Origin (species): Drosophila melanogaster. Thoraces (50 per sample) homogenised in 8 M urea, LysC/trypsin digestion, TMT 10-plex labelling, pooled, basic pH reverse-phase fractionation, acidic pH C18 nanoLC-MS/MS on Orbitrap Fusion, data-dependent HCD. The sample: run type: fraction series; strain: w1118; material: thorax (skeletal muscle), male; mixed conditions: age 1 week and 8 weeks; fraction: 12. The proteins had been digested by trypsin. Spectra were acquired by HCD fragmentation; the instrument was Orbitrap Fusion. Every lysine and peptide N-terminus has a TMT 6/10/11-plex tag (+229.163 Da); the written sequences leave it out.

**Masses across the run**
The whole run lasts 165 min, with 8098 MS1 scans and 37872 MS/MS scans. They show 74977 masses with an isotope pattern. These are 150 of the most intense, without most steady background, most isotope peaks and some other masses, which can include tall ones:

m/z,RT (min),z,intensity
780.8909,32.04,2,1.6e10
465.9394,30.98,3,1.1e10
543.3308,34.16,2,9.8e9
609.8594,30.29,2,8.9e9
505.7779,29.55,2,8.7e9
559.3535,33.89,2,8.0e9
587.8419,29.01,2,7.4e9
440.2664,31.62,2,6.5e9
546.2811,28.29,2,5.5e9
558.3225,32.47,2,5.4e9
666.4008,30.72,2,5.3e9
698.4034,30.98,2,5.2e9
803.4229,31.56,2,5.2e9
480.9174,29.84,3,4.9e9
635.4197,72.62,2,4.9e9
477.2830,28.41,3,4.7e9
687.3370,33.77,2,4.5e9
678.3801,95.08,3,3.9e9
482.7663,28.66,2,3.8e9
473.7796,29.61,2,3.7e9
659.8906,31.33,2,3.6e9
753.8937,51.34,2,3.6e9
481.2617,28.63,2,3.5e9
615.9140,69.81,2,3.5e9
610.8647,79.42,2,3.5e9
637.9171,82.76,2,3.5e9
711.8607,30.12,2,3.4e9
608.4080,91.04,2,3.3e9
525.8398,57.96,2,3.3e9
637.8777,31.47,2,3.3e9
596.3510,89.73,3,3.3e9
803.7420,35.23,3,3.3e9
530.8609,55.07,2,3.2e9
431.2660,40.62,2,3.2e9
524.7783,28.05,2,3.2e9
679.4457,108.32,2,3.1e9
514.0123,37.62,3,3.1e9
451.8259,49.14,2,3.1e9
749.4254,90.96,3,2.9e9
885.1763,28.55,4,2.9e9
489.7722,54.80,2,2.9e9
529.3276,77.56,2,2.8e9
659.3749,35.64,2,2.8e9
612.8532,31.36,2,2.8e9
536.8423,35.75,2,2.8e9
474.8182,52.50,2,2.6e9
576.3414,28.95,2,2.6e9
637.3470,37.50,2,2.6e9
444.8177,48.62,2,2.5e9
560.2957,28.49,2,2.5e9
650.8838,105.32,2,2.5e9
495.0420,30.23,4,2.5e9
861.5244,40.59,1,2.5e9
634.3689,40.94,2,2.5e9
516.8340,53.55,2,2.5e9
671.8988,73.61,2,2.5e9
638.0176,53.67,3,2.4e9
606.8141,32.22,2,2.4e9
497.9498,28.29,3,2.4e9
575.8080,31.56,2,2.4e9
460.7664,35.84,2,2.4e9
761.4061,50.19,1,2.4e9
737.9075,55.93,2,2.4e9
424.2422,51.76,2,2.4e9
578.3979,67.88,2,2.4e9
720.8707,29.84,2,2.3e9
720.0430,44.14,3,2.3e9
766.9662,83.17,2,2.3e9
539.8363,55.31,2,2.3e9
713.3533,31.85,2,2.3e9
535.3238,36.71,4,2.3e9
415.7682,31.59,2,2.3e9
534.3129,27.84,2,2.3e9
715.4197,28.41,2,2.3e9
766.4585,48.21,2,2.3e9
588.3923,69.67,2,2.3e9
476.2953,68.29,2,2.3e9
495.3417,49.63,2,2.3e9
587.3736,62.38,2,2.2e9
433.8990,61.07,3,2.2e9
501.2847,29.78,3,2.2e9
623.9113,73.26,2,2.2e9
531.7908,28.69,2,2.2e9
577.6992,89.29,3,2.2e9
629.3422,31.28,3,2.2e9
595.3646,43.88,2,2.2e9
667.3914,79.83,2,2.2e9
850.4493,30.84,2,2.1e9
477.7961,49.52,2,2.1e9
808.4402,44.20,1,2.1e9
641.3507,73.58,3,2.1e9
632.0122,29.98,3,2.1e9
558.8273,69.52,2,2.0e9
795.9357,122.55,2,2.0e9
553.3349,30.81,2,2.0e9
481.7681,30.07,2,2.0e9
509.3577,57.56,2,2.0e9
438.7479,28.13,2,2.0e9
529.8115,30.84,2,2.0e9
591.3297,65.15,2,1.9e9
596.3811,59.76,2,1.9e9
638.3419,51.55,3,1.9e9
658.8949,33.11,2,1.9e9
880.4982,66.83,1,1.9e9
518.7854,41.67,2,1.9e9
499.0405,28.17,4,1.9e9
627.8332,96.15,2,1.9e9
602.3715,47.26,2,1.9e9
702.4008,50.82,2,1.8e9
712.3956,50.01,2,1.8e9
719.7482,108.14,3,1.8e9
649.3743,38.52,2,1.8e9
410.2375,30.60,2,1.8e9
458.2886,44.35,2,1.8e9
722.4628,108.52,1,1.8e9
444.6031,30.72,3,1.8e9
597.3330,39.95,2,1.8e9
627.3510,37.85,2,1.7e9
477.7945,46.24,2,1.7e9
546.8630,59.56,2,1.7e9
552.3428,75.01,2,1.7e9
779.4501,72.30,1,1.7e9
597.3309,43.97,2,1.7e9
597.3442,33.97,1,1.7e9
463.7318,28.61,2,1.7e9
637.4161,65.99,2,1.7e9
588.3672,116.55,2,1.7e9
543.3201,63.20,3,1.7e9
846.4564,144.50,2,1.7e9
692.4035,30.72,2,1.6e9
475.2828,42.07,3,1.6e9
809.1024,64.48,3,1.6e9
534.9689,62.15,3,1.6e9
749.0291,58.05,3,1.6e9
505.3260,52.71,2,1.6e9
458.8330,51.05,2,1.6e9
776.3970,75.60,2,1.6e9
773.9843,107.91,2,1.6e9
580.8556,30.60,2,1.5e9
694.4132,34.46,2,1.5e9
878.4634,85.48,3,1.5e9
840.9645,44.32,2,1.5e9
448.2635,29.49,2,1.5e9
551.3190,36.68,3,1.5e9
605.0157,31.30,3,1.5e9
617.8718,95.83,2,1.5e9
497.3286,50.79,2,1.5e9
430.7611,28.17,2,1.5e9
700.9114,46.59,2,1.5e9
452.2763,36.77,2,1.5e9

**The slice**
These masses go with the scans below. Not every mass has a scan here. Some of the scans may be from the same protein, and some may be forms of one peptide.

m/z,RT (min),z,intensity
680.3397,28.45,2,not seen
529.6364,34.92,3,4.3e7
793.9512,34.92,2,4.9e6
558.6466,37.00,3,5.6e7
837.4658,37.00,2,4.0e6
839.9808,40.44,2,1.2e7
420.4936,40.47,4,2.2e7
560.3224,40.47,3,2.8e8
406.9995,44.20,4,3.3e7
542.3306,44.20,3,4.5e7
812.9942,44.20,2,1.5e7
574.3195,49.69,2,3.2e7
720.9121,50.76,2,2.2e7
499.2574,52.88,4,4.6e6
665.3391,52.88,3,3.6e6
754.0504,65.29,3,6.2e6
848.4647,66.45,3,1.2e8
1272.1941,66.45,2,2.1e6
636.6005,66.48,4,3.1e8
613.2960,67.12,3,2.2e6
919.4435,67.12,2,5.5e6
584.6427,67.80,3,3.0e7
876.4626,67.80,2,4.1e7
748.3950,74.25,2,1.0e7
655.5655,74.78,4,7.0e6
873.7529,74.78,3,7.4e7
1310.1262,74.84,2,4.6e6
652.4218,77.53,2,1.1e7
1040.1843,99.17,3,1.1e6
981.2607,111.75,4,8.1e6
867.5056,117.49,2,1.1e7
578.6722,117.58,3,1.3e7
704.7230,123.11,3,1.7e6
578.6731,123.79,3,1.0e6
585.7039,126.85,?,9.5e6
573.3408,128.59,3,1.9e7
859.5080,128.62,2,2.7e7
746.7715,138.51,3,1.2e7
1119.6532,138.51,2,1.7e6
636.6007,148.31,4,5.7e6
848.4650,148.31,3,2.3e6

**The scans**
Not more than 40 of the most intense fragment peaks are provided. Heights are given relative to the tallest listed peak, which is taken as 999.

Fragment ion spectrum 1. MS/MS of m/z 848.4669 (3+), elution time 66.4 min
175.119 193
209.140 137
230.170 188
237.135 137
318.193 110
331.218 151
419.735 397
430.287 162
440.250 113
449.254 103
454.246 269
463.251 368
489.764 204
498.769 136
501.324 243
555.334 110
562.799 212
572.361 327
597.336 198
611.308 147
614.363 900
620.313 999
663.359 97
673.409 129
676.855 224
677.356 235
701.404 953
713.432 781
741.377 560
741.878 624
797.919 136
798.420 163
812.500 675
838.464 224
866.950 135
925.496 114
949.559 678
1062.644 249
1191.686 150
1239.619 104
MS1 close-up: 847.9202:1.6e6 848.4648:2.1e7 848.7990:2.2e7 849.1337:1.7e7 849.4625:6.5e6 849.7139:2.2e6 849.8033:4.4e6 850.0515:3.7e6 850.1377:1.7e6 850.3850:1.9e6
Proposed peptide: TVAAEHSAQDLEIHVVPTLQR 99%
Assignments:
  175.119 y1
  209.140 internal HV-CO
  230.170 intact tag
  237.135 internal HV
  331.218 b1
  419.735 b6++
  430.287 b2
  440.250 internal PTLQ
  454.246 b7-H2O++
  463.251 b7++
  489.764 b8-H2O++
  498.769 b8++
  501.324 b3
  562.799 b9++
  572.361 b4
  597.336 y5-NH3
  611.308 b10-H2O++
  614.363 y5
  620.313 b10++
  673.409 a5
  676.855 b11++
  677.356 b11++ isotope
  701.404 b5
  713.432 y6
  741.377 b12++
  741.878 b12++ isotope
  797.919 b13++
  798.420 b13++ isotope
  812.500 y7
  838.464 b6
  925.496 b7
  949.559 y8
  1062.644 y9
  1191.686 y10
  1239.619 b10

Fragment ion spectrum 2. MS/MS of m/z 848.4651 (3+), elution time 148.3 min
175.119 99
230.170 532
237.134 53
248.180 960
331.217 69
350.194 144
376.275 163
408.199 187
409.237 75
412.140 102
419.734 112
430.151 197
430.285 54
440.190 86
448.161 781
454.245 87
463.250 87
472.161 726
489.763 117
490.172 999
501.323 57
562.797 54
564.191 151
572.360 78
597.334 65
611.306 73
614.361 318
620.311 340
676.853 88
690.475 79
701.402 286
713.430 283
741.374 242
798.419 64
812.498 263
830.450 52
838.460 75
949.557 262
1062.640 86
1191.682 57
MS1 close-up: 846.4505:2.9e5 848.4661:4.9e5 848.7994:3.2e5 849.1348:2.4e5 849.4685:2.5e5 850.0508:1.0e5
The same precursor as scan 1, but 82 min later. Recurring here: that scan's b12++, y1, y5, y6, y7, y8, y9 and y10.
Proposed peptide: TVAAEHSAQDLEIHVVPTLQR 99%
Assignments:
  175.119 y1
  230.170 intact tag
  331.217 b1
  419.734 b6++
  430.285 b2
  454.245 b7-H2O++
  463.250 b7++
  489.763 b8-H2O++
  501.323 b3
  562.797 b9++
  572.360 b4
  597.334 y5-NH3
  611.306 b10-H2O++
  614.361 y5
  620.311 b10++
  676.853 b11++
  701.402 b5
  713.430 y6
  741.374 b12++
  812.498 y7
  838.460 b6
  949.557 y8
  1062.640 y9
  1191.682 y10

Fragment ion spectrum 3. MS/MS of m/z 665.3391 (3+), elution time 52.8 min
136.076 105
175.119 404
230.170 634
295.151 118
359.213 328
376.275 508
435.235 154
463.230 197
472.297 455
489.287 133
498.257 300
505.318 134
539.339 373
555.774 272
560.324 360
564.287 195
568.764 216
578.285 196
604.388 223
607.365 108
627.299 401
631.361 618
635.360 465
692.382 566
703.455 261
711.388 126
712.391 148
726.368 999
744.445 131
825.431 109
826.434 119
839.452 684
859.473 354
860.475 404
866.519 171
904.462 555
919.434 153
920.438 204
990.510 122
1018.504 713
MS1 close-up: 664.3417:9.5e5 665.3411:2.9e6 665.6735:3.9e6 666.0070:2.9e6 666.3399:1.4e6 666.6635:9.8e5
Proposed peptide: ELYGPDNHLVEWHR 99%
Assignments:
  136.076 immonium Y
  175.119 y1
  230.170 intact tag
  295.151 y2-NH3
  359.213 b1
  472.297 b2
  498.257 y3
  578.285 b8++
  607.365 a3
  627.299 y4
  635.360 b3
  692.382 b4
  726.368 y5
  839.452 y6
  904.462 b6
  990.510 a7
  1018.504 b7

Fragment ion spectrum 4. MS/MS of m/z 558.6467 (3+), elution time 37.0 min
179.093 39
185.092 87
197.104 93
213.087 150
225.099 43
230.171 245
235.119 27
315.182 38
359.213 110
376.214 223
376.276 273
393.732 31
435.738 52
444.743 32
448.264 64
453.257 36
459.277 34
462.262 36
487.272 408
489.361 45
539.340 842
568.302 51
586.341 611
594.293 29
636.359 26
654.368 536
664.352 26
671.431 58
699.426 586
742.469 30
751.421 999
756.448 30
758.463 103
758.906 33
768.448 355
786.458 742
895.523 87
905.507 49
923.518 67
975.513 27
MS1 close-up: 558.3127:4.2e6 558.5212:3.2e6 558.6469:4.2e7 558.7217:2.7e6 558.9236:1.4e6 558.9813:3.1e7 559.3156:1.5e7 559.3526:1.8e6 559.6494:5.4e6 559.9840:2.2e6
Proposed peptide: EQVLSHPDYK 99%
Assignments:
  185.092 internal PD-CO
  197.104 internal SH-CO
  213.087 internal PD
  225.099 internal SH
  230.171 intact tag
  235.119 internal HP
  359.213 b1
  376.214 y4++
  376.276 y1
  435.738 y5-H2O++
  444.743 y5++
  453.257 b6-H2O++
  459.277 a2
  462.262 b6++
  487.272 b2
  539.340 y2
  568.302 b8++
  586.341 b3
  636.359 y3-H2O
  654.368 y3
  671.431 a4
  699.426 b4
  751.421 y4
  758.463 a5
  768.448 b5-H2O
  786.458 b5
  895.523 a6
  905.507 b6-H2O
  923.518 b6
  975.513 y6

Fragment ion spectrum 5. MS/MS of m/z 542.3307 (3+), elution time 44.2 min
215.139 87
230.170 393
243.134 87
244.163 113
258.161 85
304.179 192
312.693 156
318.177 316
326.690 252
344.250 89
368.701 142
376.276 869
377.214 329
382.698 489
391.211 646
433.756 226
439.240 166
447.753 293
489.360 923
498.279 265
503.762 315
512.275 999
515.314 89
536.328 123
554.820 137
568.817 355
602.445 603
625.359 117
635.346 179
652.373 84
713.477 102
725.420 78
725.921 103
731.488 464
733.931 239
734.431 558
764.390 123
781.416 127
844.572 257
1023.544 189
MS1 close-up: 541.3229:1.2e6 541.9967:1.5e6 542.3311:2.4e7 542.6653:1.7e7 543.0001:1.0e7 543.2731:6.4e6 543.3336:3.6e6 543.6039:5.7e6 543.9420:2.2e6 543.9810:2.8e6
Proposed peptide: REHELELLK 99%
Assignments:
  215.139 internal EL-CO
  230.170 intact tag
  243.134 internal EL
  258.161 b2++
  318.177 b3-NH3++
  326.690 b3++
  376.276 y1
  382.698 b4-NH3++
  391.211 b4++
  439.240 b5-NH3++
  447.753 b5++
  489.360 y2
  503.762 b6-NH3++
  512.275 b6++
  515.314 b2
  536.328 precursor-H2O+++
  568.817 b7++
  602.445 y3
  625.359 b8++
  635.346 b3-NH3
  652.373 b3
  713.477 y4-H2O
  731.488 y4
  764.390 b4-NH3
  781.416 b4
  844.572 y5
  1023.544 b6

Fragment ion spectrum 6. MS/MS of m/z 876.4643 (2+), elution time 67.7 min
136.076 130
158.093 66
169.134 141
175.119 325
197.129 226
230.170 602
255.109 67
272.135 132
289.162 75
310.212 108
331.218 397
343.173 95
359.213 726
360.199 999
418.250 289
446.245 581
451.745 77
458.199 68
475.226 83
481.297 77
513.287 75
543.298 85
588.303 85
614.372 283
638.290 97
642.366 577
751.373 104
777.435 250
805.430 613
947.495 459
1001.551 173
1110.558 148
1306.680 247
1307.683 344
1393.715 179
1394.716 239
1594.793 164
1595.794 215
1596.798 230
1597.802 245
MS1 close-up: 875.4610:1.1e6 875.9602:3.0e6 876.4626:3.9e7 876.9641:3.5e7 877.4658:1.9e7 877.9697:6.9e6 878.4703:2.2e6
Proposed peptide: ESPVYPVIYDANR 99%
Assignments:
  136.076 immonium Y
  158.093 y1-NH3
  169.134 internal PV-CO
  175.119 y1
  197.129 internal PV
  230.170 intact tag
  272.135 y2-NH3
  289.162 y2
  310.212 internal PVI
  331.218 a1
  343.173 y3-NH3
  359.213 b1
  360.199 y3
  418.250 a2
  446.245 b2
  458.199 y4-NH3
  475.226 y4
  543.298 b3
  588.303 internal PVIYD
  614.372 a4
  638.290 y5
  642.366 b4
  751.373 y6
  777.435 a5
  805.430 b5
  947.495 y8
  1001.551 b7
  1110.558 y9
  1306.680 y11
  1307.683 y11 isotope
  1393.715 y12
  1394.716 y12 isotope

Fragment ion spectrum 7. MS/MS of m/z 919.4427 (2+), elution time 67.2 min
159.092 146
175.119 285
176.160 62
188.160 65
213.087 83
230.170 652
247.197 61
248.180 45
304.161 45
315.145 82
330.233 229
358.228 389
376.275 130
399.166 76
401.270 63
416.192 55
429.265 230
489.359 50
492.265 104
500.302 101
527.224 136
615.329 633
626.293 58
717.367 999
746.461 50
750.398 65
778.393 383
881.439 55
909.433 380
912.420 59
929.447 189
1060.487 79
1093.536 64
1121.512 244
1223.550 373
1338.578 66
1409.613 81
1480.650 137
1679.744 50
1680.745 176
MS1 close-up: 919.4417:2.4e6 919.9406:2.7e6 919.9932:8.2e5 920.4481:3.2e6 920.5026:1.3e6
Proposed peptide: QAADYMPDWQVER 99%
Assignments:
  159.092 immonium W
  175.119 y1
  213.087 internal PD
  230.170 intact tag
  304.161 y2
  315.145 internal WQ
  330.233 a1
  358.228 b1
  399.166 internal PDW
  401.270 a2
  429.265 b2
  500.302 b3
  527.224 internal PDWQ
  615.329 b4
  626.293 internal PDWQV
  717.367 y5
  750.398 a5
  778.393 b5
  881.439 a6
  909.433 b6
  912.420 y7-NH3
  929.447 y7
  1060.487 y8
  1121.512 b8
  1223.550 y9
  1338.578 y10
  1409.613 y11
  1480.650 y12

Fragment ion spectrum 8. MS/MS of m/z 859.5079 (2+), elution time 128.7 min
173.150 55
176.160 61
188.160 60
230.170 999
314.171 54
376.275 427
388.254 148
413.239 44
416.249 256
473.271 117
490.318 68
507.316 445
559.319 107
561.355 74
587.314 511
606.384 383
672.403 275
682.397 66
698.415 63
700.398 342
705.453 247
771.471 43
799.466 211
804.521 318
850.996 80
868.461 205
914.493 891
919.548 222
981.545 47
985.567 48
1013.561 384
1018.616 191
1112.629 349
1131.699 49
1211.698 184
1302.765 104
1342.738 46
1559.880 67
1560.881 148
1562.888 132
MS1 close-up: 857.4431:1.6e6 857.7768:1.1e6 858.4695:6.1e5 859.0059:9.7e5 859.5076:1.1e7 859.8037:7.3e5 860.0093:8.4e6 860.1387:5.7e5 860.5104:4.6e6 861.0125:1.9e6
Proposed peptide: WGNIVDVVVMK 99%
Assignments:
  230.170 intact tag
  314.171 internal VDV
  376.275 y1
  388.254 a1
  413.239 internal VDVV
  416.249 b1
  473.271 b2
  507.316 y2
  559.319 a3
  587.314 b3
  606.384 y3
  672.403 a4
  700.398 b4
  705.453 y4
  771.471 a5
  799.466 b5
  804.521 y5
  850.996 precursor-NH3++
  914.493 b6
  919.548 y6
  985.567 a7
  1013.561 b7
  1018.616 y7
  1112.629 b8
  1131.699 y8
  1211.698 b9
  1302.765 y10
  1342.738 b10

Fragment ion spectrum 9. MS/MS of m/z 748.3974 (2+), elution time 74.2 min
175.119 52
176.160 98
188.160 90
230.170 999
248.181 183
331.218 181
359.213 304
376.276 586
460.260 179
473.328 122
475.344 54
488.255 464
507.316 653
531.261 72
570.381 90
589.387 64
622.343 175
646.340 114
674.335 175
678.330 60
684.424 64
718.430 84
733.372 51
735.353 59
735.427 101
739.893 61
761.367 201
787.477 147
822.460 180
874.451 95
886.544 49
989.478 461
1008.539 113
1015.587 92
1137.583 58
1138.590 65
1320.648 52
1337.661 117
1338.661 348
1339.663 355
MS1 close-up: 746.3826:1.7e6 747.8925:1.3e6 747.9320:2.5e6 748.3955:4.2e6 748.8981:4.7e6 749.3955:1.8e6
Proposed peptide: EEWSLDMK 99%
Assignments:
  230.170 intact tag
  331.218 a1
  359.213 b1
  376.276 y1
  460.260 a2
  488.255 b2
  507.316 y2
  622.343 y3
  646.340 a3
  674.335 b3
  733.372 a4
  735.427 y4
  761.367 b4
  822.460 y5
  874.451 b5
  989.478 b6
  1008.539 y6
  1137.583 y7
  1138.590 y7 isotope

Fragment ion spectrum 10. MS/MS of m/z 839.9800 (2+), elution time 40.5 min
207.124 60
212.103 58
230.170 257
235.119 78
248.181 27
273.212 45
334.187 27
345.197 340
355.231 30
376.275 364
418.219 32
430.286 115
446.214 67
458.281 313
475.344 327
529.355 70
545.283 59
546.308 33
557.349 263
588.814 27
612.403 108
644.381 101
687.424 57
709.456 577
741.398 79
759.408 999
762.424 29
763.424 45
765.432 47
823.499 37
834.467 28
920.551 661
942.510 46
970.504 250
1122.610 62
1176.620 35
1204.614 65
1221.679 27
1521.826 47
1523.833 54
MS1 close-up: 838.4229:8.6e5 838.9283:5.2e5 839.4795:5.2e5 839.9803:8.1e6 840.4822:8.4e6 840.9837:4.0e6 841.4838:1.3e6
Proposed peptide: DLVSDPNPHVK 99%
Assignments:
  207.124 internal PH-CO
  212.103 internal PN
  230.170 intact tag
  235.119 internal PH
  334.187 internal PHV
  345.197 b1
  376.275 y1
  430.286 a2
  446.214 internal PNPH
  458.281 b2
  475.344 y2
  529.355 a3
  545.283 internal PNPHV
  557.349 b3
  612.403 y3
  644.381 b4
  709.456 y4
  741.398 b5-H2O
  759.408 b5
  823.499 y5
  920.551 y6
  942.510 a7
  970.504 b7
  1122.610 y8
  1176.620 a9
  1204.614 b9
  1221.679 y9

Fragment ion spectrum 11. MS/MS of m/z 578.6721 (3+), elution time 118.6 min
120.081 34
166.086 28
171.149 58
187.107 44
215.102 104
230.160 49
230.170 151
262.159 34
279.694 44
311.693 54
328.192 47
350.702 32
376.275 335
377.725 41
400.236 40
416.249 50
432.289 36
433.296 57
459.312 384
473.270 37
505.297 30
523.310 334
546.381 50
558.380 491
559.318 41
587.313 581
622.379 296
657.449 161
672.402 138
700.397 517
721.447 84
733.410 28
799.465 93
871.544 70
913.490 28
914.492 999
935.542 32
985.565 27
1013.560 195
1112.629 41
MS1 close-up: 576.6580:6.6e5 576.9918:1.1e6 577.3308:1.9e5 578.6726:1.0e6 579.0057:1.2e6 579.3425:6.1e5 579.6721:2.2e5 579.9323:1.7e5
Compared with scan 8, this peptide measures about 15.99 Da heavier. Shared peaks include scan 8's b2, b3, b4, b5, b6, b7, b8 and y1. Moved by the same mass: scan 8's y2 to 523.310, y3 to 622.379, y4 to 721.447, y6 to 935.542.
Proposed peptide: WGNIVDVVVM[Oxidation]K 99%
Assignments:
  187.107 internal VD-CO
  215.102 internal VD
  230.160 y2-CH4SO++
  230.170 intact tag
  262.159 y2++
  279.694 y3-CH4SO++
  311.693 y3++
  376.275 y1
  416.249 b1
  459.312 y2-CH4SO
  473.270 b2
  505.297 y2-H2O
  523.310 y2
  558.380 y3-CH4SO
  559.318 a3
  587.313 b3
  622.379 y3
  657.449 y4-CH4SO
  672.402 a4
  700.397 b4
  721.447 y4
  799.465 b5
  871.544 y6-CH4SO
  914.492 b6
  935.542 y6
  985.565 a7
  1013.560 b7
  1112.629 b8

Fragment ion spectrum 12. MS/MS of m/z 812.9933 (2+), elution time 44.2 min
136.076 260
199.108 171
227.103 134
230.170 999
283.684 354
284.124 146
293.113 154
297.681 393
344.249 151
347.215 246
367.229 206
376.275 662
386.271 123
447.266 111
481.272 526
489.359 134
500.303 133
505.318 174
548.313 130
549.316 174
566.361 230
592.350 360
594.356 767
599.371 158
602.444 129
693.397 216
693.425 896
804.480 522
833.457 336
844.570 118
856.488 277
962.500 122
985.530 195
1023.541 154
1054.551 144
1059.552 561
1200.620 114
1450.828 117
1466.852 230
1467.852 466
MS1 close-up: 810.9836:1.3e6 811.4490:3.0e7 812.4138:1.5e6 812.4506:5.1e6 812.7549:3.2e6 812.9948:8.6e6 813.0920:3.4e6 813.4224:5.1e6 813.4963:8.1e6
The same neutral mass as scan 5, in a different charge state and at about the same time. Shared peaks include scan 5's b6, y1, y2, y3 and y5.
Proposed peptide: REHELELLK 99%
Assignments:
  230.170 intact tag
  376.275 y1
  386.271 b1
  489.359 y2
  602.444 y3
  804.480 precursor-NH3++
  844.570 y5
  1023.541 b6
Likely co-fragmented peptide: HNIVYESQLPEGM[Oxidation]TSEK, charge 3, m/z 812.75; its peaks: b2 481.272, y2 505.318, y3 592.350, b3 594.356, y4 693.397, b4 693.425, b5 856.488, b6 985.530, b8 1200.620

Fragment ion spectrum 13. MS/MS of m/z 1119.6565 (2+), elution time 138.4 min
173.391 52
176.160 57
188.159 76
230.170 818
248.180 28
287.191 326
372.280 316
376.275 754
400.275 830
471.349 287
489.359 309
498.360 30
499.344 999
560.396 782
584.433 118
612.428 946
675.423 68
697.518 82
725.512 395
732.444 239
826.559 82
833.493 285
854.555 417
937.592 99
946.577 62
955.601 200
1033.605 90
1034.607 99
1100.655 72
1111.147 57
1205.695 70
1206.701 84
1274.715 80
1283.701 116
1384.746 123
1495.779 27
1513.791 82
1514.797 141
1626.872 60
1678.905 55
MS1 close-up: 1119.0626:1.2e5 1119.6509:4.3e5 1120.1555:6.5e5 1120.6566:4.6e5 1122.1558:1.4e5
Proposed peptide: GLVLLETYSSLTGDALK 99%
Assignments:
  230.170 intact tag
  287.191 b1
  372.280 a2
  376.275 y1
  400.275 b2
  471.349 a3
  489.359 y2
  499.344 b3
  560.396 y3
  584.433 a4
  612.428 b4
  675.423 y4
  697.518 a5
  725.512 b5
  732.444 y5
  826.559 a6
  833.493 y6
  854.555 b6
  937.592 b7-H2O
  946.577 y7
  955.601 b7
  1033.605 y8
  1034.607 y8 isotope
  1100.655 b8-H2O
  1111.147 precursor-NH3++
  1205.695 b9
  1206.701 b9 isotope
  1274.715 b10-H2O
  1283.701 y10
  1384.746 y11
  1495.779 y12-H2O
  1513.791 y12
  1514.797 y12 isotope
  1626.872 y13
  1678.905 b14

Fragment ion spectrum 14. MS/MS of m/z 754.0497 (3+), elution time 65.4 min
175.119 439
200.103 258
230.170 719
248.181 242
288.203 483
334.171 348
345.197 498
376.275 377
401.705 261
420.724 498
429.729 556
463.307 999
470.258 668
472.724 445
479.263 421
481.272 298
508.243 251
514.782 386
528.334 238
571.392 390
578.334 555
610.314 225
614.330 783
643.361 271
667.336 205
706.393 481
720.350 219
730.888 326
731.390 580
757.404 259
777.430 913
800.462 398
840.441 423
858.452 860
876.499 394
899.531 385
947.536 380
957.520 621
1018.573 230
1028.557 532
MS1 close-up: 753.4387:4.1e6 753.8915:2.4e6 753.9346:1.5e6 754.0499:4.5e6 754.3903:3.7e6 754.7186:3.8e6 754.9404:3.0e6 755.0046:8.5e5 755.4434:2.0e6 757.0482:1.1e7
Proposed peptide: NHEGYNANTMVNDIAVIR 99%
Assignments:
  175.119 y1
  230.170 intact tag
  288.203 y2
  334.171 b4++
  472.724 b6++
  481.272 b2
  508.243 b7++
  571.392 y5
  610.314 b3
  614.330 y11-H2O++
  667.336 b4
  800.462 y7
  899.531 y8

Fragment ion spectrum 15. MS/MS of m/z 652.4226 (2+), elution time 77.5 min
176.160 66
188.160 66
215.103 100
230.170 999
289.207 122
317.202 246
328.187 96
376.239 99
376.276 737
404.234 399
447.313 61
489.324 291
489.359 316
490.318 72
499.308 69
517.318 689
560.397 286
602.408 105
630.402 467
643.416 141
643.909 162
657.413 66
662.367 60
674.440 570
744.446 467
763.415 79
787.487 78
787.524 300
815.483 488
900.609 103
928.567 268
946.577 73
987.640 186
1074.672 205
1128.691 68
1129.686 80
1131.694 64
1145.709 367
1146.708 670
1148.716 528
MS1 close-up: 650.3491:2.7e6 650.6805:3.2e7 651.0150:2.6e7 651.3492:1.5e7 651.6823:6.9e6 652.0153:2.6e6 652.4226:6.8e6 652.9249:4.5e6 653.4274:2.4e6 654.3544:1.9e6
Proposed peptide: SSILNAIK 75%; SSLINALK 20%
Assignments (top candidate):
  230.170 intact tag
  289.207 a1
  317.202 b1
  376.239 a2
  376.276 y1
  404.234 b2
  489.324 a3
  489.359 y2
  499.308 b3-H2O
  517.318 b3
  560.397 y3
  602.408 a4
  630.402 b4
  643.416 precursor-H2O++
  643.909 precursor-NH3++
  657.413 y4-NH3
  674.440 y4
  744.446 b5
  787.487 a6
  787.524 y5
  815.483 b6
  900.609 y6
  928.567 b7
  987.640 y7

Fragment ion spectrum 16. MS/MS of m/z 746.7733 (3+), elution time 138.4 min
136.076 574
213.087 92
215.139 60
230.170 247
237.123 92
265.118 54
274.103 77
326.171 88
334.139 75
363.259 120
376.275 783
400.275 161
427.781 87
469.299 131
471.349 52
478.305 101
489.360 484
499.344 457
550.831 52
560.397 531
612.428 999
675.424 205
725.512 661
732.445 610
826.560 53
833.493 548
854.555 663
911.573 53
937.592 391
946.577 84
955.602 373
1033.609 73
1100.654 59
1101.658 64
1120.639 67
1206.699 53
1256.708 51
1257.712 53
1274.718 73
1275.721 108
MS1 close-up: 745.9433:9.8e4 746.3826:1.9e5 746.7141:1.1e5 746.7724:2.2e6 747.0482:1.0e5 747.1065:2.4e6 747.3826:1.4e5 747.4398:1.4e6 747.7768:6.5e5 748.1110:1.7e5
The same neutral mass as scan 13, in a different charge state and at about the same time. The peaks in common include that scan's y1, y2, y3, y4, y5, y6, y7 and y8.
Proposed peptide: GLVLLETYSSLTGDALK 99%
Assignments:
  136.076 immonium Y
  215.139 internal LT
  230.170 intact tag
  237.123 internal TY-CO
  265.118 internal TY
  274.103 internal TGD
  376.275 y1
  400.275 b2
  471.349 a3
  489.360 y2
  499.344 b3
  560.397 y3
  612.428 b4
  675.424 y4
  725.512 b5
  732.445 y5
  826.560 a6
  833.493 y6
  854.555 b6
  937.592 b7-H2O
  946.577 y7
  955.602 b7
  1033.609 y8
  1100.654 b8-H2O
  1101.658 b8-H2O isotope
  1120.639 y9
  1274.718 b10-H2O
  1275.721 b10-H2O isotope

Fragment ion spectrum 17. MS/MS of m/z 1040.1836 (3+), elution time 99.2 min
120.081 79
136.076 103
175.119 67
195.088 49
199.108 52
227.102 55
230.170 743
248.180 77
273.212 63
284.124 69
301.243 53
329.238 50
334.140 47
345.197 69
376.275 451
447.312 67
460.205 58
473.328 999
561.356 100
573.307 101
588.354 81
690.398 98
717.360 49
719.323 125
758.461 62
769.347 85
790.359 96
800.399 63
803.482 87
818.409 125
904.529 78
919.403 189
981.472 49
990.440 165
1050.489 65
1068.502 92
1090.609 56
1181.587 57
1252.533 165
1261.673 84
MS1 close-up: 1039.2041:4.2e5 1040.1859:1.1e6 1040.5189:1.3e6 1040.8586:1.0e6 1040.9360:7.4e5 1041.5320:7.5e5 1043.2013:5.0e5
Proposed peptide: DMNEAEAFDVNAAIHGNWTIENAK 99%
Assignments:
  120.081 immonium F
  230.170 intact tag
  334.140 internal AFD
  345.197 b1
  376.275 y1
  447.312 y2
  561.356 y3
  690.398 y4
  719.323 b4
  790.359 b5
  803.482 y5
  904.529 y6
  919.403 b6
  990.440 b7
  1090.609 y7
  1252.533 b9
  1261.673 y9

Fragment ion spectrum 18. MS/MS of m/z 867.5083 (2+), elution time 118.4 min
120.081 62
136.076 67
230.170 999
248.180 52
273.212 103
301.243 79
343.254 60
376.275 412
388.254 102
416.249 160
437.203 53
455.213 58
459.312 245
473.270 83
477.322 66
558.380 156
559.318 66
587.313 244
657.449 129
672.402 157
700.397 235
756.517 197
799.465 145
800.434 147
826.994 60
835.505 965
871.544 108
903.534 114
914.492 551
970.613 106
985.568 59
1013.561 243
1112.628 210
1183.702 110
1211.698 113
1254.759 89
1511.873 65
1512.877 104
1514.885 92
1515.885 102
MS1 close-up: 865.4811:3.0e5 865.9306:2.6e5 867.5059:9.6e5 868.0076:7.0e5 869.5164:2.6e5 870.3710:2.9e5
Same neutral mass as scan 11, in a different charge state and at about the same time. Shared peaks include that scan's b2, b3, b4, b5, b6, b7, b8 and y1.
Proposed peptide: WGNIVDVVVM[Oxidation]K 99%
Assignments:
  230.170 intact tag
  376.275 y1
  388.254 a1
  416.249 b1
  459.312 y2-CH4SO
  473.270 b2
  558.380 y3-CH4SO
  559.318 a3
  587.313 b3
  657.449 y4-CH4SO
  672.402 a4
  700.397 b4
  756.517 y5-CH4SO
  799.465 b5
  835.505 precursor-CH4SO++
  871.544 y6-CH4SO
  914.492 b6
  970.613 y7-CH4SO
  985.568 a7
  1013.561 b7
  1112.628 b8
  1183.702 a9
  1211.698 b9
  1254.759 y10-CH4SO

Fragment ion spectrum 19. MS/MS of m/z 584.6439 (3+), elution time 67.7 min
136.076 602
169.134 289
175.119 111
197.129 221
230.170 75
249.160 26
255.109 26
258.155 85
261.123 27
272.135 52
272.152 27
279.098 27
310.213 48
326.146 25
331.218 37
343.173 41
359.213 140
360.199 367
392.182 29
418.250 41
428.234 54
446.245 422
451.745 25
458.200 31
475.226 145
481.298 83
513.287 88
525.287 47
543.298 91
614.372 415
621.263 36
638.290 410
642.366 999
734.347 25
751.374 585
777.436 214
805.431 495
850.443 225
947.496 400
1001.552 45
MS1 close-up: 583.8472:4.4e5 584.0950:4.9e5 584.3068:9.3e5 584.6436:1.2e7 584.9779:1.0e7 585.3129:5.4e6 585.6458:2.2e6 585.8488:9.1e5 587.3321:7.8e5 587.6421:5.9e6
Same neutral mass as scan 6, in a different charge state and at about the same time. Recurring here: that scan's b5, b7, y1, y3, y4, y5, y6 and y8.
Proposed peptide: ESPVYPVIYDANR 99%
Assignments:
  136.076 immonium Y
  169.134 internal PV-CO
  175.119 y1
  197.129 internal PV
  230.170 intact tag
  261.123 internal YP
  272.135 y2-NH3
  279.098 internal YD
  310.213 internal PVI
  331.218 a1
  343.173 y3-NH3
  359.213 b1
  360.199 y3
  392.182 internal IYD
  418.250 a2
  428.234 b2-H2O
  446.245 b2
  458.200 y4-NH3
  475.226 y4
  525.287 b3-H2O
  543.298 b3
  614.372 a4
  621.263 y5-NH3
  638.290 y5
  642.366 b4
  734.347 y6-NH3
  751.374 y6
  777.436 a5
  805.431 b5
  850.443 y7
  947.496 y8
  1001.552 b7

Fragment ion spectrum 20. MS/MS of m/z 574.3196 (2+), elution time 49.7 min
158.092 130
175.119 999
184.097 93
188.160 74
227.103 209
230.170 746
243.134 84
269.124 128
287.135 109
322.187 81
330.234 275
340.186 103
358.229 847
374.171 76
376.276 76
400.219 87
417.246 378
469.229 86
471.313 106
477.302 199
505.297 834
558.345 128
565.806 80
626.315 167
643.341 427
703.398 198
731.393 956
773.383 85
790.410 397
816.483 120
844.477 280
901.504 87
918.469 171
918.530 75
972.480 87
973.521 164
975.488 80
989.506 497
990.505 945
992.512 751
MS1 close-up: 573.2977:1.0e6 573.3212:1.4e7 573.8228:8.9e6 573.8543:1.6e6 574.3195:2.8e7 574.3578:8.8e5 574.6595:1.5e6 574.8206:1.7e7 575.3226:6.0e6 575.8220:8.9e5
Proposed peptide: LEQMLER 85%; something unlisted 15%
Assignments:
  158.092 y1-NH3
  175.119 y1
  230.170 intact tag
  287.135 y2-NH3
  374.171 internal MLE
  400.219 y3-NH3
  417.246 y3
  565.806 precursor-NH3++
  703.398 a4
  731.393 b4
  816.483 a5
  844.477 b5
  973.521 b6

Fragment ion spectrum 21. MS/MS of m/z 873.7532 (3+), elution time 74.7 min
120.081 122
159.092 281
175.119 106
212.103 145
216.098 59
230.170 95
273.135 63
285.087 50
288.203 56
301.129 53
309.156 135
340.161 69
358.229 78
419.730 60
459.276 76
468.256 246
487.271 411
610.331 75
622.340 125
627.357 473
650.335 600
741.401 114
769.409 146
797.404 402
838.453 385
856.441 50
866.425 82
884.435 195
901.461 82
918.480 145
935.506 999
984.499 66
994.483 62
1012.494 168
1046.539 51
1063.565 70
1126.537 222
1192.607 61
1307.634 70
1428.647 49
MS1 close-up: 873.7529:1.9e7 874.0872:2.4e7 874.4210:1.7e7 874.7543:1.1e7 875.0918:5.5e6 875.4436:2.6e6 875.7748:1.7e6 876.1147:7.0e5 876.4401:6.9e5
Proposed peptide: GAEYFSQNWDEQPPNPNQLR 99%
Assignments:
  120.081 immonium F
  159.092 immonium W
  175.119 y1
  212.103 internal PN
  216.098 internal SQ
  230.170 intact tag
  273.135 internal NW-CO
  288.203 y2
  301.129 internal NW
  309.156 internal PPN
  340.161 internal PNQ
  358.229 b2
  419.730 y7++
  459.276 a3
  468.256 y8++
  487.271 b3
  610.331 y5-NH3
  622.340 a4
  627.357 y5
  650.335 b4
  741.401 y6
  769.409 a5
  797.404 b5
  838.453 y7
  856.441 a6
  866.425 b6-H2O
  884.435 b6
  918.480 y8-NH3
  935.506 y8
  984.499 a7
  994.483 b7-H2O
  1012.494 b7
  1046.539 y9-NH3
  1063.565 y9
  1126.537 b8
  1192.607 y10
  1307.634 y11

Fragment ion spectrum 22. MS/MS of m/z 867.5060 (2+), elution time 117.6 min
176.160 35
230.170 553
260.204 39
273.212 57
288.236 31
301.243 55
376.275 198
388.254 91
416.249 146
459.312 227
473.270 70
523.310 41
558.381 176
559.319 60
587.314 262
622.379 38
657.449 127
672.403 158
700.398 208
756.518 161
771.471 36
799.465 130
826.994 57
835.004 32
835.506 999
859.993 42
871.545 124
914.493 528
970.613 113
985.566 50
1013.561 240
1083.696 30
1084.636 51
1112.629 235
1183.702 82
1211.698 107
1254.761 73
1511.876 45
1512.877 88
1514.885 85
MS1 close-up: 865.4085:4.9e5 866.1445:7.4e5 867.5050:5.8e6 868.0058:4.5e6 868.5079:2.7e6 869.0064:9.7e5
The same neutral mass as scan 11, in a different charge state. Recurring here: scan 11's b4, b5, b6, b7, b8, y1, y2 and y3.
Proposed peptide: WGNIVDVVVM[Oxidation]K 99%
Assignments:
  230.170 intact tag
  376.275 y1
  388.254 a1
  416.249 b1
  459.312 y2-CH4SO
  473.270 b2
  523.310 y2
  558.381 y3-CH4SO
  559.319 a3
  587.314 b3
  622.379 y3
  657.449 y4-CH4SO
  672.403 a4
  700.398 b4
  756.518 y5-CH4SO
  771.471 a5
  799.465 b5
  835.506 precursor-CH4SO++
  871.545 y6-CH4SO
  914.493 b6
  970.613 y7-CH4SO
  985.566 a7
  1013.561 b7
  1083.696 y8-CH4SO
  1084.636 a8
  1112.629 b8
  1183.702 a9
  1211.698 b9
  1254.761 y10-CH4SO

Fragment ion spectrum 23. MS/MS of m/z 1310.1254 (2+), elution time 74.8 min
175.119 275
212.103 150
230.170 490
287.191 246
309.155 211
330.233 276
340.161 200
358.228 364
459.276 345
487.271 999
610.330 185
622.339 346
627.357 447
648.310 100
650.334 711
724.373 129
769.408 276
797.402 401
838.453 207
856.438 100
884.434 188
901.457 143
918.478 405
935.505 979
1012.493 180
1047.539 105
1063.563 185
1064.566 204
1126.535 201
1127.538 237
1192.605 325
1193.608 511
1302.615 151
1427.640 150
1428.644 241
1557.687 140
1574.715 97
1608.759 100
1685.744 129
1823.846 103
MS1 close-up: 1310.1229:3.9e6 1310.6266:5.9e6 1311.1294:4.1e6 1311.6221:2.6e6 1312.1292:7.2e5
Same neutral mass as scan 21, in a different charge state and at about the same time. Recurring here: scan 21's b7, b8, y1, y5, y7, y8, y9 and y10.
Proposed peptide: GAEYFSQNWDEQPPNPNQLR 99%
Assignments:
  175.119 y1
  212.103 internal PN
  230.170 intact tag
  287.191 b1
  309.155 internal PPN
  330.233 a2
  340.161 internal PNQ
  358.228 b2
  459.276 a3
  487.271 b3
  610.330 y5-NH3
  622.339 a4
  627.357 y5
  648.310 internal PPNPNQ
  650.334 b4
  724.373 y6-NH3
  769.408 a5
  797.402 b5
  838.453 y7
  856.438 a6
  884.434 b6
  918.478 y8-NH3
  935.505 y8
  1012.493 b7
  1063.563 y9
  1064.566 y9 isotope
  1126.535 b8
  1127.538 b8 isotope
  1192.605 y10
  1427.640 b10
  1428.644 b10 isotope

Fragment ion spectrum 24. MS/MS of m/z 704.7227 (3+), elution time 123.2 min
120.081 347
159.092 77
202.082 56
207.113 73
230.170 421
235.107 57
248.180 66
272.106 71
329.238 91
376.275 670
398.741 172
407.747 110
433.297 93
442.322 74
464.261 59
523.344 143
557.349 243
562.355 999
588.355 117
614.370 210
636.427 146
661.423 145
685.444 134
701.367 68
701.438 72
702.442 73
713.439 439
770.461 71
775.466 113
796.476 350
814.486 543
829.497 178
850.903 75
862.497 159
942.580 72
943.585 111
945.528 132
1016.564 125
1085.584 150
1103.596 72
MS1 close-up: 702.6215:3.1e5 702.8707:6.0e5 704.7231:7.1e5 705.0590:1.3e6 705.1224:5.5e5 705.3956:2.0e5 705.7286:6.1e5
Proposed peptide: VIDGVTMASFSNVWK 99%
Assignments:
  120.081 immonium F
  159.092 immonium W
  202.082 internal SN
  207.113 internal SF-CO
  230.170 intact tag
  235.107 internal SF
  329.238 b1
  376.275 y1
  442.322 b2
  557.349 b3
  562.355 y2
  614.370 b4
  661.423 y3
  685.444 a5
  713.439 b5
  775.466 y4
  796.476 b6-H2O
  814.486 b6
  862.497 y5
  945.528 b7
  1016.564 b8
  1085.584 b9-H2O
  1103.596 b9

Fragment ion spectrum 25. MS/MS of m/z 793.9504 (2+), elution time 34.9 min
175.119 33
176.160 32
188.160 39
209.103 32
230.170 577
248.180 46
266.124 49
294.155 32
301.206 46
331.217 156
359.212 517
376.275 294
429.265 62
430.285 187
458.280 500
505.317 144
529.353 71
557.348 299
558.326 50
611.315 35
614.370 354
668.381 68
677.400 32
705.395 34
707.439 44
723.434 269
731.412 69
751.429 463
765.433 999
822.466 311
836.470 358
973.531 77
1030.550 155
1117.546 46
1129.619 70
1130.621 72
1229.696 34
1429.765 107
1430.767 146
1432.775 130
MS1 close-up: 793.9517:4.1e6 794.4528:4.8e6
Proposed peptide: EVVGHAPYEK 99%
Assignments:
  209.103 internal HA
  230.170 intact tag
  266.124 internal GHA
  294.155 internal VGH
  331.217 a1
  359.212 b1
  376.275 y1
  430.285 a2
  458.280 b2
  505.317 y2
  529.353 a3
  557.348 b3
  614.370 b4
  668.381 y3
  723.434 a5
  751.429 b5
  765.433 y4
  822.466 b6
  836.470 y5
  973.531 y6
  1030.550 y7
  1129.619 y8
  1130.621 y8 isotope

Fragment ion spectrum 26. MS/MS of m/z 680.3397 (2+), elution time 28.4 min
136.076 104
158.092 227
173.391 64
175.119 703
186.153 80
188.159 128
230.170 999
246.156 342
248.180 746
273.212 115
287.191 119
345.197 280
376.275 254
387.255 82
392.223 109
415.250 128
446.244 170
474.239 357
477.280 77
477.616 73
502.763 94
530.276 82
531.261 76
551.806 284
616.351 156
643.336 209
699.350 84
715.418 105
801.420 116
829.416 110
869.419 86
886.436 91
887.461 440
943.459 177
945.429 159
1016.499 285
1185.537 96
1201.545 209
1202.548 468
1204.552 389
Proposed peptide: GQGGGGWGGQNR 99%
Assignments:
  158.092 y1-NH3
  175.119 y1
  230.170 intact tag
  287.191 b1
  387.255 a2
  415.250 b2
  474.239 y4
  531.261 y5
  643.336 b6
  801.420 a7
  829.416 b7
  886.436 b8
  943.459 b9
  945.429 y10

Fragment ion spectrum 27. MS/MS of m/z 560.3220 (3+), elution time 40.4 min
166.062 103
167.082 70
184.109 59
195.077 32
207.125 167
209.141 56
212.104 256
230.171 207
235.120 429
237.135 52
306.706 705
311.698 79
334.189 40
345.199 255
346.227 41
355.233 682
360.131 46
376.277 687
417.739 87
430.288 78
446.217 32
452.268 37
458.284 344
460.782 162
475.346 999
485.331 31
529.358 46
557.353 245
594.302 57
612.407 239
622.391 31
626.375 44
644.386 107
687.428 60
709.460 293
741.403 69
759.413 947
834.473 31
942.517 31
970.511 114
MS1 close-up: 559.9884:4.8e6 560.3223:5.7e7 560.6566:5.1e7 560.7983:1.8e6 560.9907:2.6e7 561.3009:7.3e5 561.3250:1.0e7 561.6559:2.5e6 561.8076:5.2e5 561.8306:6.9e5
The same neutral mass as scan 10, at another charge and at about the same time. Shared peaks include scan 10's b3, b4, b5, b7, y1, y2, y3 and y4.
Proposed peptide: DLVSDPNPHVK 99%
Assignments:
  184.109 internal PN-CO
  207.125 internal PH-CO
  209.141 internal HV-CO
  212.104 internal PN
  230.171 intact tag
  235.120 internal PH
  237.135 internal HV
  306.706 y3++
  334.189 internal PHV
  345.199 b1
  355.233 y4++
  376.277 y1
  430.288 a2
  446.217 internal PNPH
  452.268 y6-NH3++
  458.284 b2
  460.782 y6++
  475.346 y2
  529.358 a3
  557.353 b3
  594.302 b9-NH3++
  612.407 y3
  626.375 b4-H2O
  644.386 b4
  709.460 y4
  741.403 b5-H2O
  759.413 b5
  942.517 a7
  970.511 b7

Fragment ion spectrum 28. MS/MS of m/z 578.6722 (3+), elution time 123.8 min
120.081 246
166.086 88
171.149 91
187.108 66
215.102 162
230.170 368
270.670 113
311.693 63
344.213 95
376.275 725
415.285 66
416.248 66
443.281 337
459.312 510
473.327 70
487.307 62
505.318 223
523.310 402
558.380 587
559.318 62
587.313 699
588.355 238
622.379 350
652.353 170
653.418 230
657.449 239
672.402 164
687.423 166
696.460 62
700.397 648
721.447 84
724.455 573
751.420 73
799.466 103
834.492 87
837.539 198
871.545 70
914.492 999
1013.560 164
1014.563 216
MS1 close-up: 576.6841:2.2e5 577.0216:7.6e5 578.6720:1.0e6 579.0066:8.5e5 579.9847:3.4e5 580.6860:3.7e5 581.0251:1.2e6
The same precursor as scan 11, but 5 min later. Shared peaks include that scan's b5, b6, b7, y1, y2, y3, y3++ and y4.
Proposed peptide: WGNIVDVVVM[Oxidation]K 99%
Assignments:
  187.108 internal VD-CO
  215.102 internal VD
  230.170 intact tag
  311.693 y3++
  376.275 y1
  416.248 b1
  459.312 y2-CH4SO
  523.310 y2
  558.380 y3-CH4SO
  559.318 a3
  587.313 b3
  622.379 y3
  657.449 y4-CH4SO
  672.402 a4
  700.397 b4
  721.447 y4
  799.466 b5
  871.545 y6-CH4SO
  914.492 b6
  1013.560 b7

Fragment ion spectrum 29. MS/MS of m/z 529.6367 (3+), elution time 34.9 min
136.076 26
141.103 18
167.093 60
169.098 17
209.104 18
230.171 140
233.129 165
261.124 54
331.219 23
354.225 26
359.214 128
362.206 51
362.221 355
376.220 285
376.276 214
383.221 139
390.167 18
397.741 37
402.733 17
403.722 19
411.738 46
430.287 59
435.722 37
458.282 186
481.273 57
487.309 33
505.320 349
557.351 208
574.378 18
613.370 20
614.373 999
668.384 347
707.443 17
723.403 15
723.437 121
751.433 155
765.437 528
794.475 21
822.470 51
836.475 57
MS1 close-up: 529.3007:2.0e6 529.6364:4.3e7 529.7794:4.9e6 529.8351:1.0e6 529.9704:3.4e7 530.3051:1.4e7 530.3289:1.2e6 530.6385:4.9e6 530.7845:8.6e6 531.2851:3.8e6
The same neutral mass as scan 25, at another charge and at about the same time. The peaks in common include scan 25's b4, b5, b6, y1, y2, y3, y4 and y5.
Proposed peptide: EVVGHAPYEK 99%
Assignments:
  136.076 immonium Y
  141.103 internal AP-CO
  169.098 internal AP
  209.104 internal HA
  230.171 intact tag
  233.129 internal PY-CO
  261.124 internal PY
  331.219 a1
  359.214 b1
  376.220 b5++
  376.276 y1
  383.221 y4++
  390.167 internal PYE
  402.733 b6-H2O++
  411.738 b6++
  430.287 a2
  458.282 b2
  487.309 y2-H2O
  505.320 y2
  557.351 b3
  614.373 b4
  668.384 y3
  723.437 a5
  751.433 b5
  765.437 y4
  794.475 a6
  822.470 b6
  836.475 y5

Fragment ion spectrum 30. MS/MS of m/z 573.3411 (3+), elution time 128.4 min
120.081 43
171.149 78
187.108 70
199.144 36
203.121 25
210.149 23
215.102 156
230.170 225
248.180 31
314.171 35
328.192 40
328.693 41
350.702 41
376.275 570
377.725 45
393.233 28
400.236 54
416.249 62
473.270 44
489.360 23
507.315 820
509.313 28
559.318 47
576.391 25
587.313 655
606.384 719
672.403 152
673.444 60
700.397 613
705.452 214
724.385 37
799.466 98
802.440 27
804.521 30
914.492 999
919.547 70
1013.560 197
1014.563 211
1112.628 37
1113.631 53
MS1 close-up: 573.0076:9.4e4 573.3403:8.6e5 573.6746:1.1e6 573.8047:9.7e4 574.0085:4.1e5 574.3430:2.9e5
The same neutral mass as scan 8, at another charge and at about the same time. The peaks in common include scan 8's b7, b8, y1, y2, y3, y4, y5 and y6.
Proposed peptide: WGNIVDVVVMK 99%
Assignments:
  171.149 internal VV-CO
  187.108 internal VD-CO
  199.144 internal VV
  215.102 internal VD
  230.170 intact tag
  314.171 internal VDV
  376.275 y1
  416.249 b1
  473.270 b2
  507.315 y2
  559.318 a3
  587.313 b3
  606.384 y3
  672.403 a4
  700.397 b4
  705.452 y4
  799.466 b5
  804.521 y5
  914.492 b6
  919.547 y6
  1013.560 b7
  1014.563 b7 isotope
  1112.628 b8

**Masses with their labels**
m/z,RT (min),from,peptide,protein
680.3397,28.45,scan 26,GQGGGGWGGQNR,Hrb87F
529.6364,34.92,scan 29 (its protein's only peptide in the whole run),EVVGHAPYEK,RpL36 (rests on one peptide)
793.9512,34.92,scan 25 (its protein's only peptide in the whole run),EVVGHAPYEK,RpL36 (rests on one peptide)
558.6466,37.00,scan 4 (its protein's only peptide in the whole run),EQVLSHPDYK,Gclc (rests on one peptide)
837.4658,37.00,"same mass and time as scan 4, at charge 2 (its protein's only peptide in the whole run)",EQVLSHPDYK,Gclc (rests on one peptide)
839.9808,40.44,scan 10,DLVSDPNPHVK,Pp2A-29B
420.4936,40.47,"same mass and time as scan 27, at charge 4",DLVSDPNPHVK,Pp2A-29B
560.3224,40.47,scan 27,DLVSDPNPHVK,Pp2A-29B
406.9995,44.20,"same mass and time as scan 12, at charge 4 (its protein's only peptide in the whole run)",REHELELLK,rgn (rests on one peptide)
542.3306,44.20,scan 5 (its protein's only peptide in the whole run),REHELELLK,rgn (rests on one peptide)
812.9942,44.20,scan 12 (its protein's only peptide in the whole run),REHELELLK,rgn (rests on one peptide)
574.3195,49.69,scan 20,LEQMLER,sti
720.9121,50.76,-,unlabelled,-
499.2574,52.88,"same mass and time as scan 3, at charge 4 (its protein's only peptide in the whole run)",ELYGPDNHLVEWHR,Bap60 (rests on one peptide)
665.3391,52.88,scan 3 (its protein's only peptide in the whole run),ELYGPDNHLVEWHR,Bap60 (rests on one peptide)
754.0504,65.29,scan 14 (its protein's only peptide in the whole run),NHEGYNANTMVNDIAVIR,alphaTry (rests on one peptide)
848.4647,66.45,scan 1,TVAAEHSAQDLEIHVVPTLQR,Pp2A-29B
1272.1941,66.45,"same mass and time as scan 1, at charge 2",TVAAEHSAQDLEIHVVPTLQR,Pp2A-29B
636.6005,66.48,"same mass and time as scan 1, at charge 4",TVAAEHSAQDLEIHVVPTLQR,Pp2A-29B
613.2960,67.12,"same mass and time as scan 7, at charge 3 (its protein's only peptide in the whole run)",QAADYMPDWQVER,Coq8 (rests on one peptide)
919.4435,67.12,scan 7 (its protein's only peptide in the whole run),QAADYMPDWQVER,Coq8 (rests on one peptide)
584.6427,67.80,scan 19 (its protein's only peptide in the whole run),ESPVYPVIYDANR,beta-PheRS (rests on one peptide)
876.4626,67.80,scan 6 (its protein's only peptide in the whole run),ESPVYPVIYDANR,beta-PheRS (rests on one peptide)
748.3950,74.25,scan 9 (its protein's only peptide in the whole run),EEWSLDMK,asparaginase (Q9W4N6) (rests on one peptide)
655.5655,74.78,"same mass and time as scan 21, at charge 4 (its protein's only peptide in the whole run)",GAEYFSQNWDEQPPNPNQLR,Hgd (rests on one peptide)
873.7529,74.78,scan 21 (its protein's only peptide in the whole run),GAEYFSQNWDEQPPNPNQLR,Hgd (rests on one peptide)
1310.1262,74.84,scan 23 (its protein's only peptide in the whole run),GAEYFSQNWDEQPPNPNQLR,Hgd (rests on one peptide)
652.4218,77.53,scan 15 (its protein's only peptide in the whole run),SSILNAIK (I or L uncertain),spag (rests on one peptide)
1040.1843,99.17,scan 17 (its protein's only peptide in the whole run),DMNEAEAFDVNAAIHGNWTIENAK,mle (rests on one peptide)
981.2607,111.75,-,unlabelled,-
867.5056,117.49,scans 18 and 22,WGNIVDVVVM[Oxidation]K,Hrb87F (or a close relative)
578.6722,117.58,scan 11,WGNIVDVVVM[Oxidation]K,Hrb87F (or a close relative)
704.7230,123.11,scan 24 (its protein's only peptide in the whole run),VIDGVTMASFSNVWK,Dbct (rests on one peptide)
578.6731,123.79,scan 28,WGNIVDVVVM[Oxidation]K,Hrb87F (or a close relative)
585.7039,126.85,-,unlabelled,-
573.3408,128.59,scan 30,WGNIVDVVVMK,Hrb87F (or a close relative)
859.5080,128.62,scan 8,WGNIVDVVVMK,Hrb87F (or a close relative)
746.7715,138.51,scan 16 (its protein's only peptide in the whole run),GLVLLETYSSLTGDALK,Ttd14 (rests on one peptide)
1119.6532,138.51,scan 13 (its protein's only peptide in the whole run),GLVLLETYSSLTGDALK,Ttd14 (rests on one peptide)
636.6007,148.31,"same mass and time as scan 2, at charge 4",TVAAEHSAQDLEIHVVPTLQR,Pp2A-29B
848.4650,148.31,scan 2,TVAAEHSAQDLEIHVVPTLQR,Pp2A-29B

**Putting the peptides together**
- Scans 1, 2, 10 and 27: 2 peptides of Serine/threonine-protein phosphatase PP2A 65 kDa regulatory subunit (Pp2A-29B, P36179). These scans cover residues 116-136 and 334-344 of its 591 residues.
- Scans 8, 11, 18, 22, 26, 28 and 30: 2 peptides of Heterogeneous nuclear ribonucleoprotein 87F (Hrb87F, P48810). These scans cover residues 47-57 and 220-231 of its 385 residues. 1 of the peptides could also come from a close relative.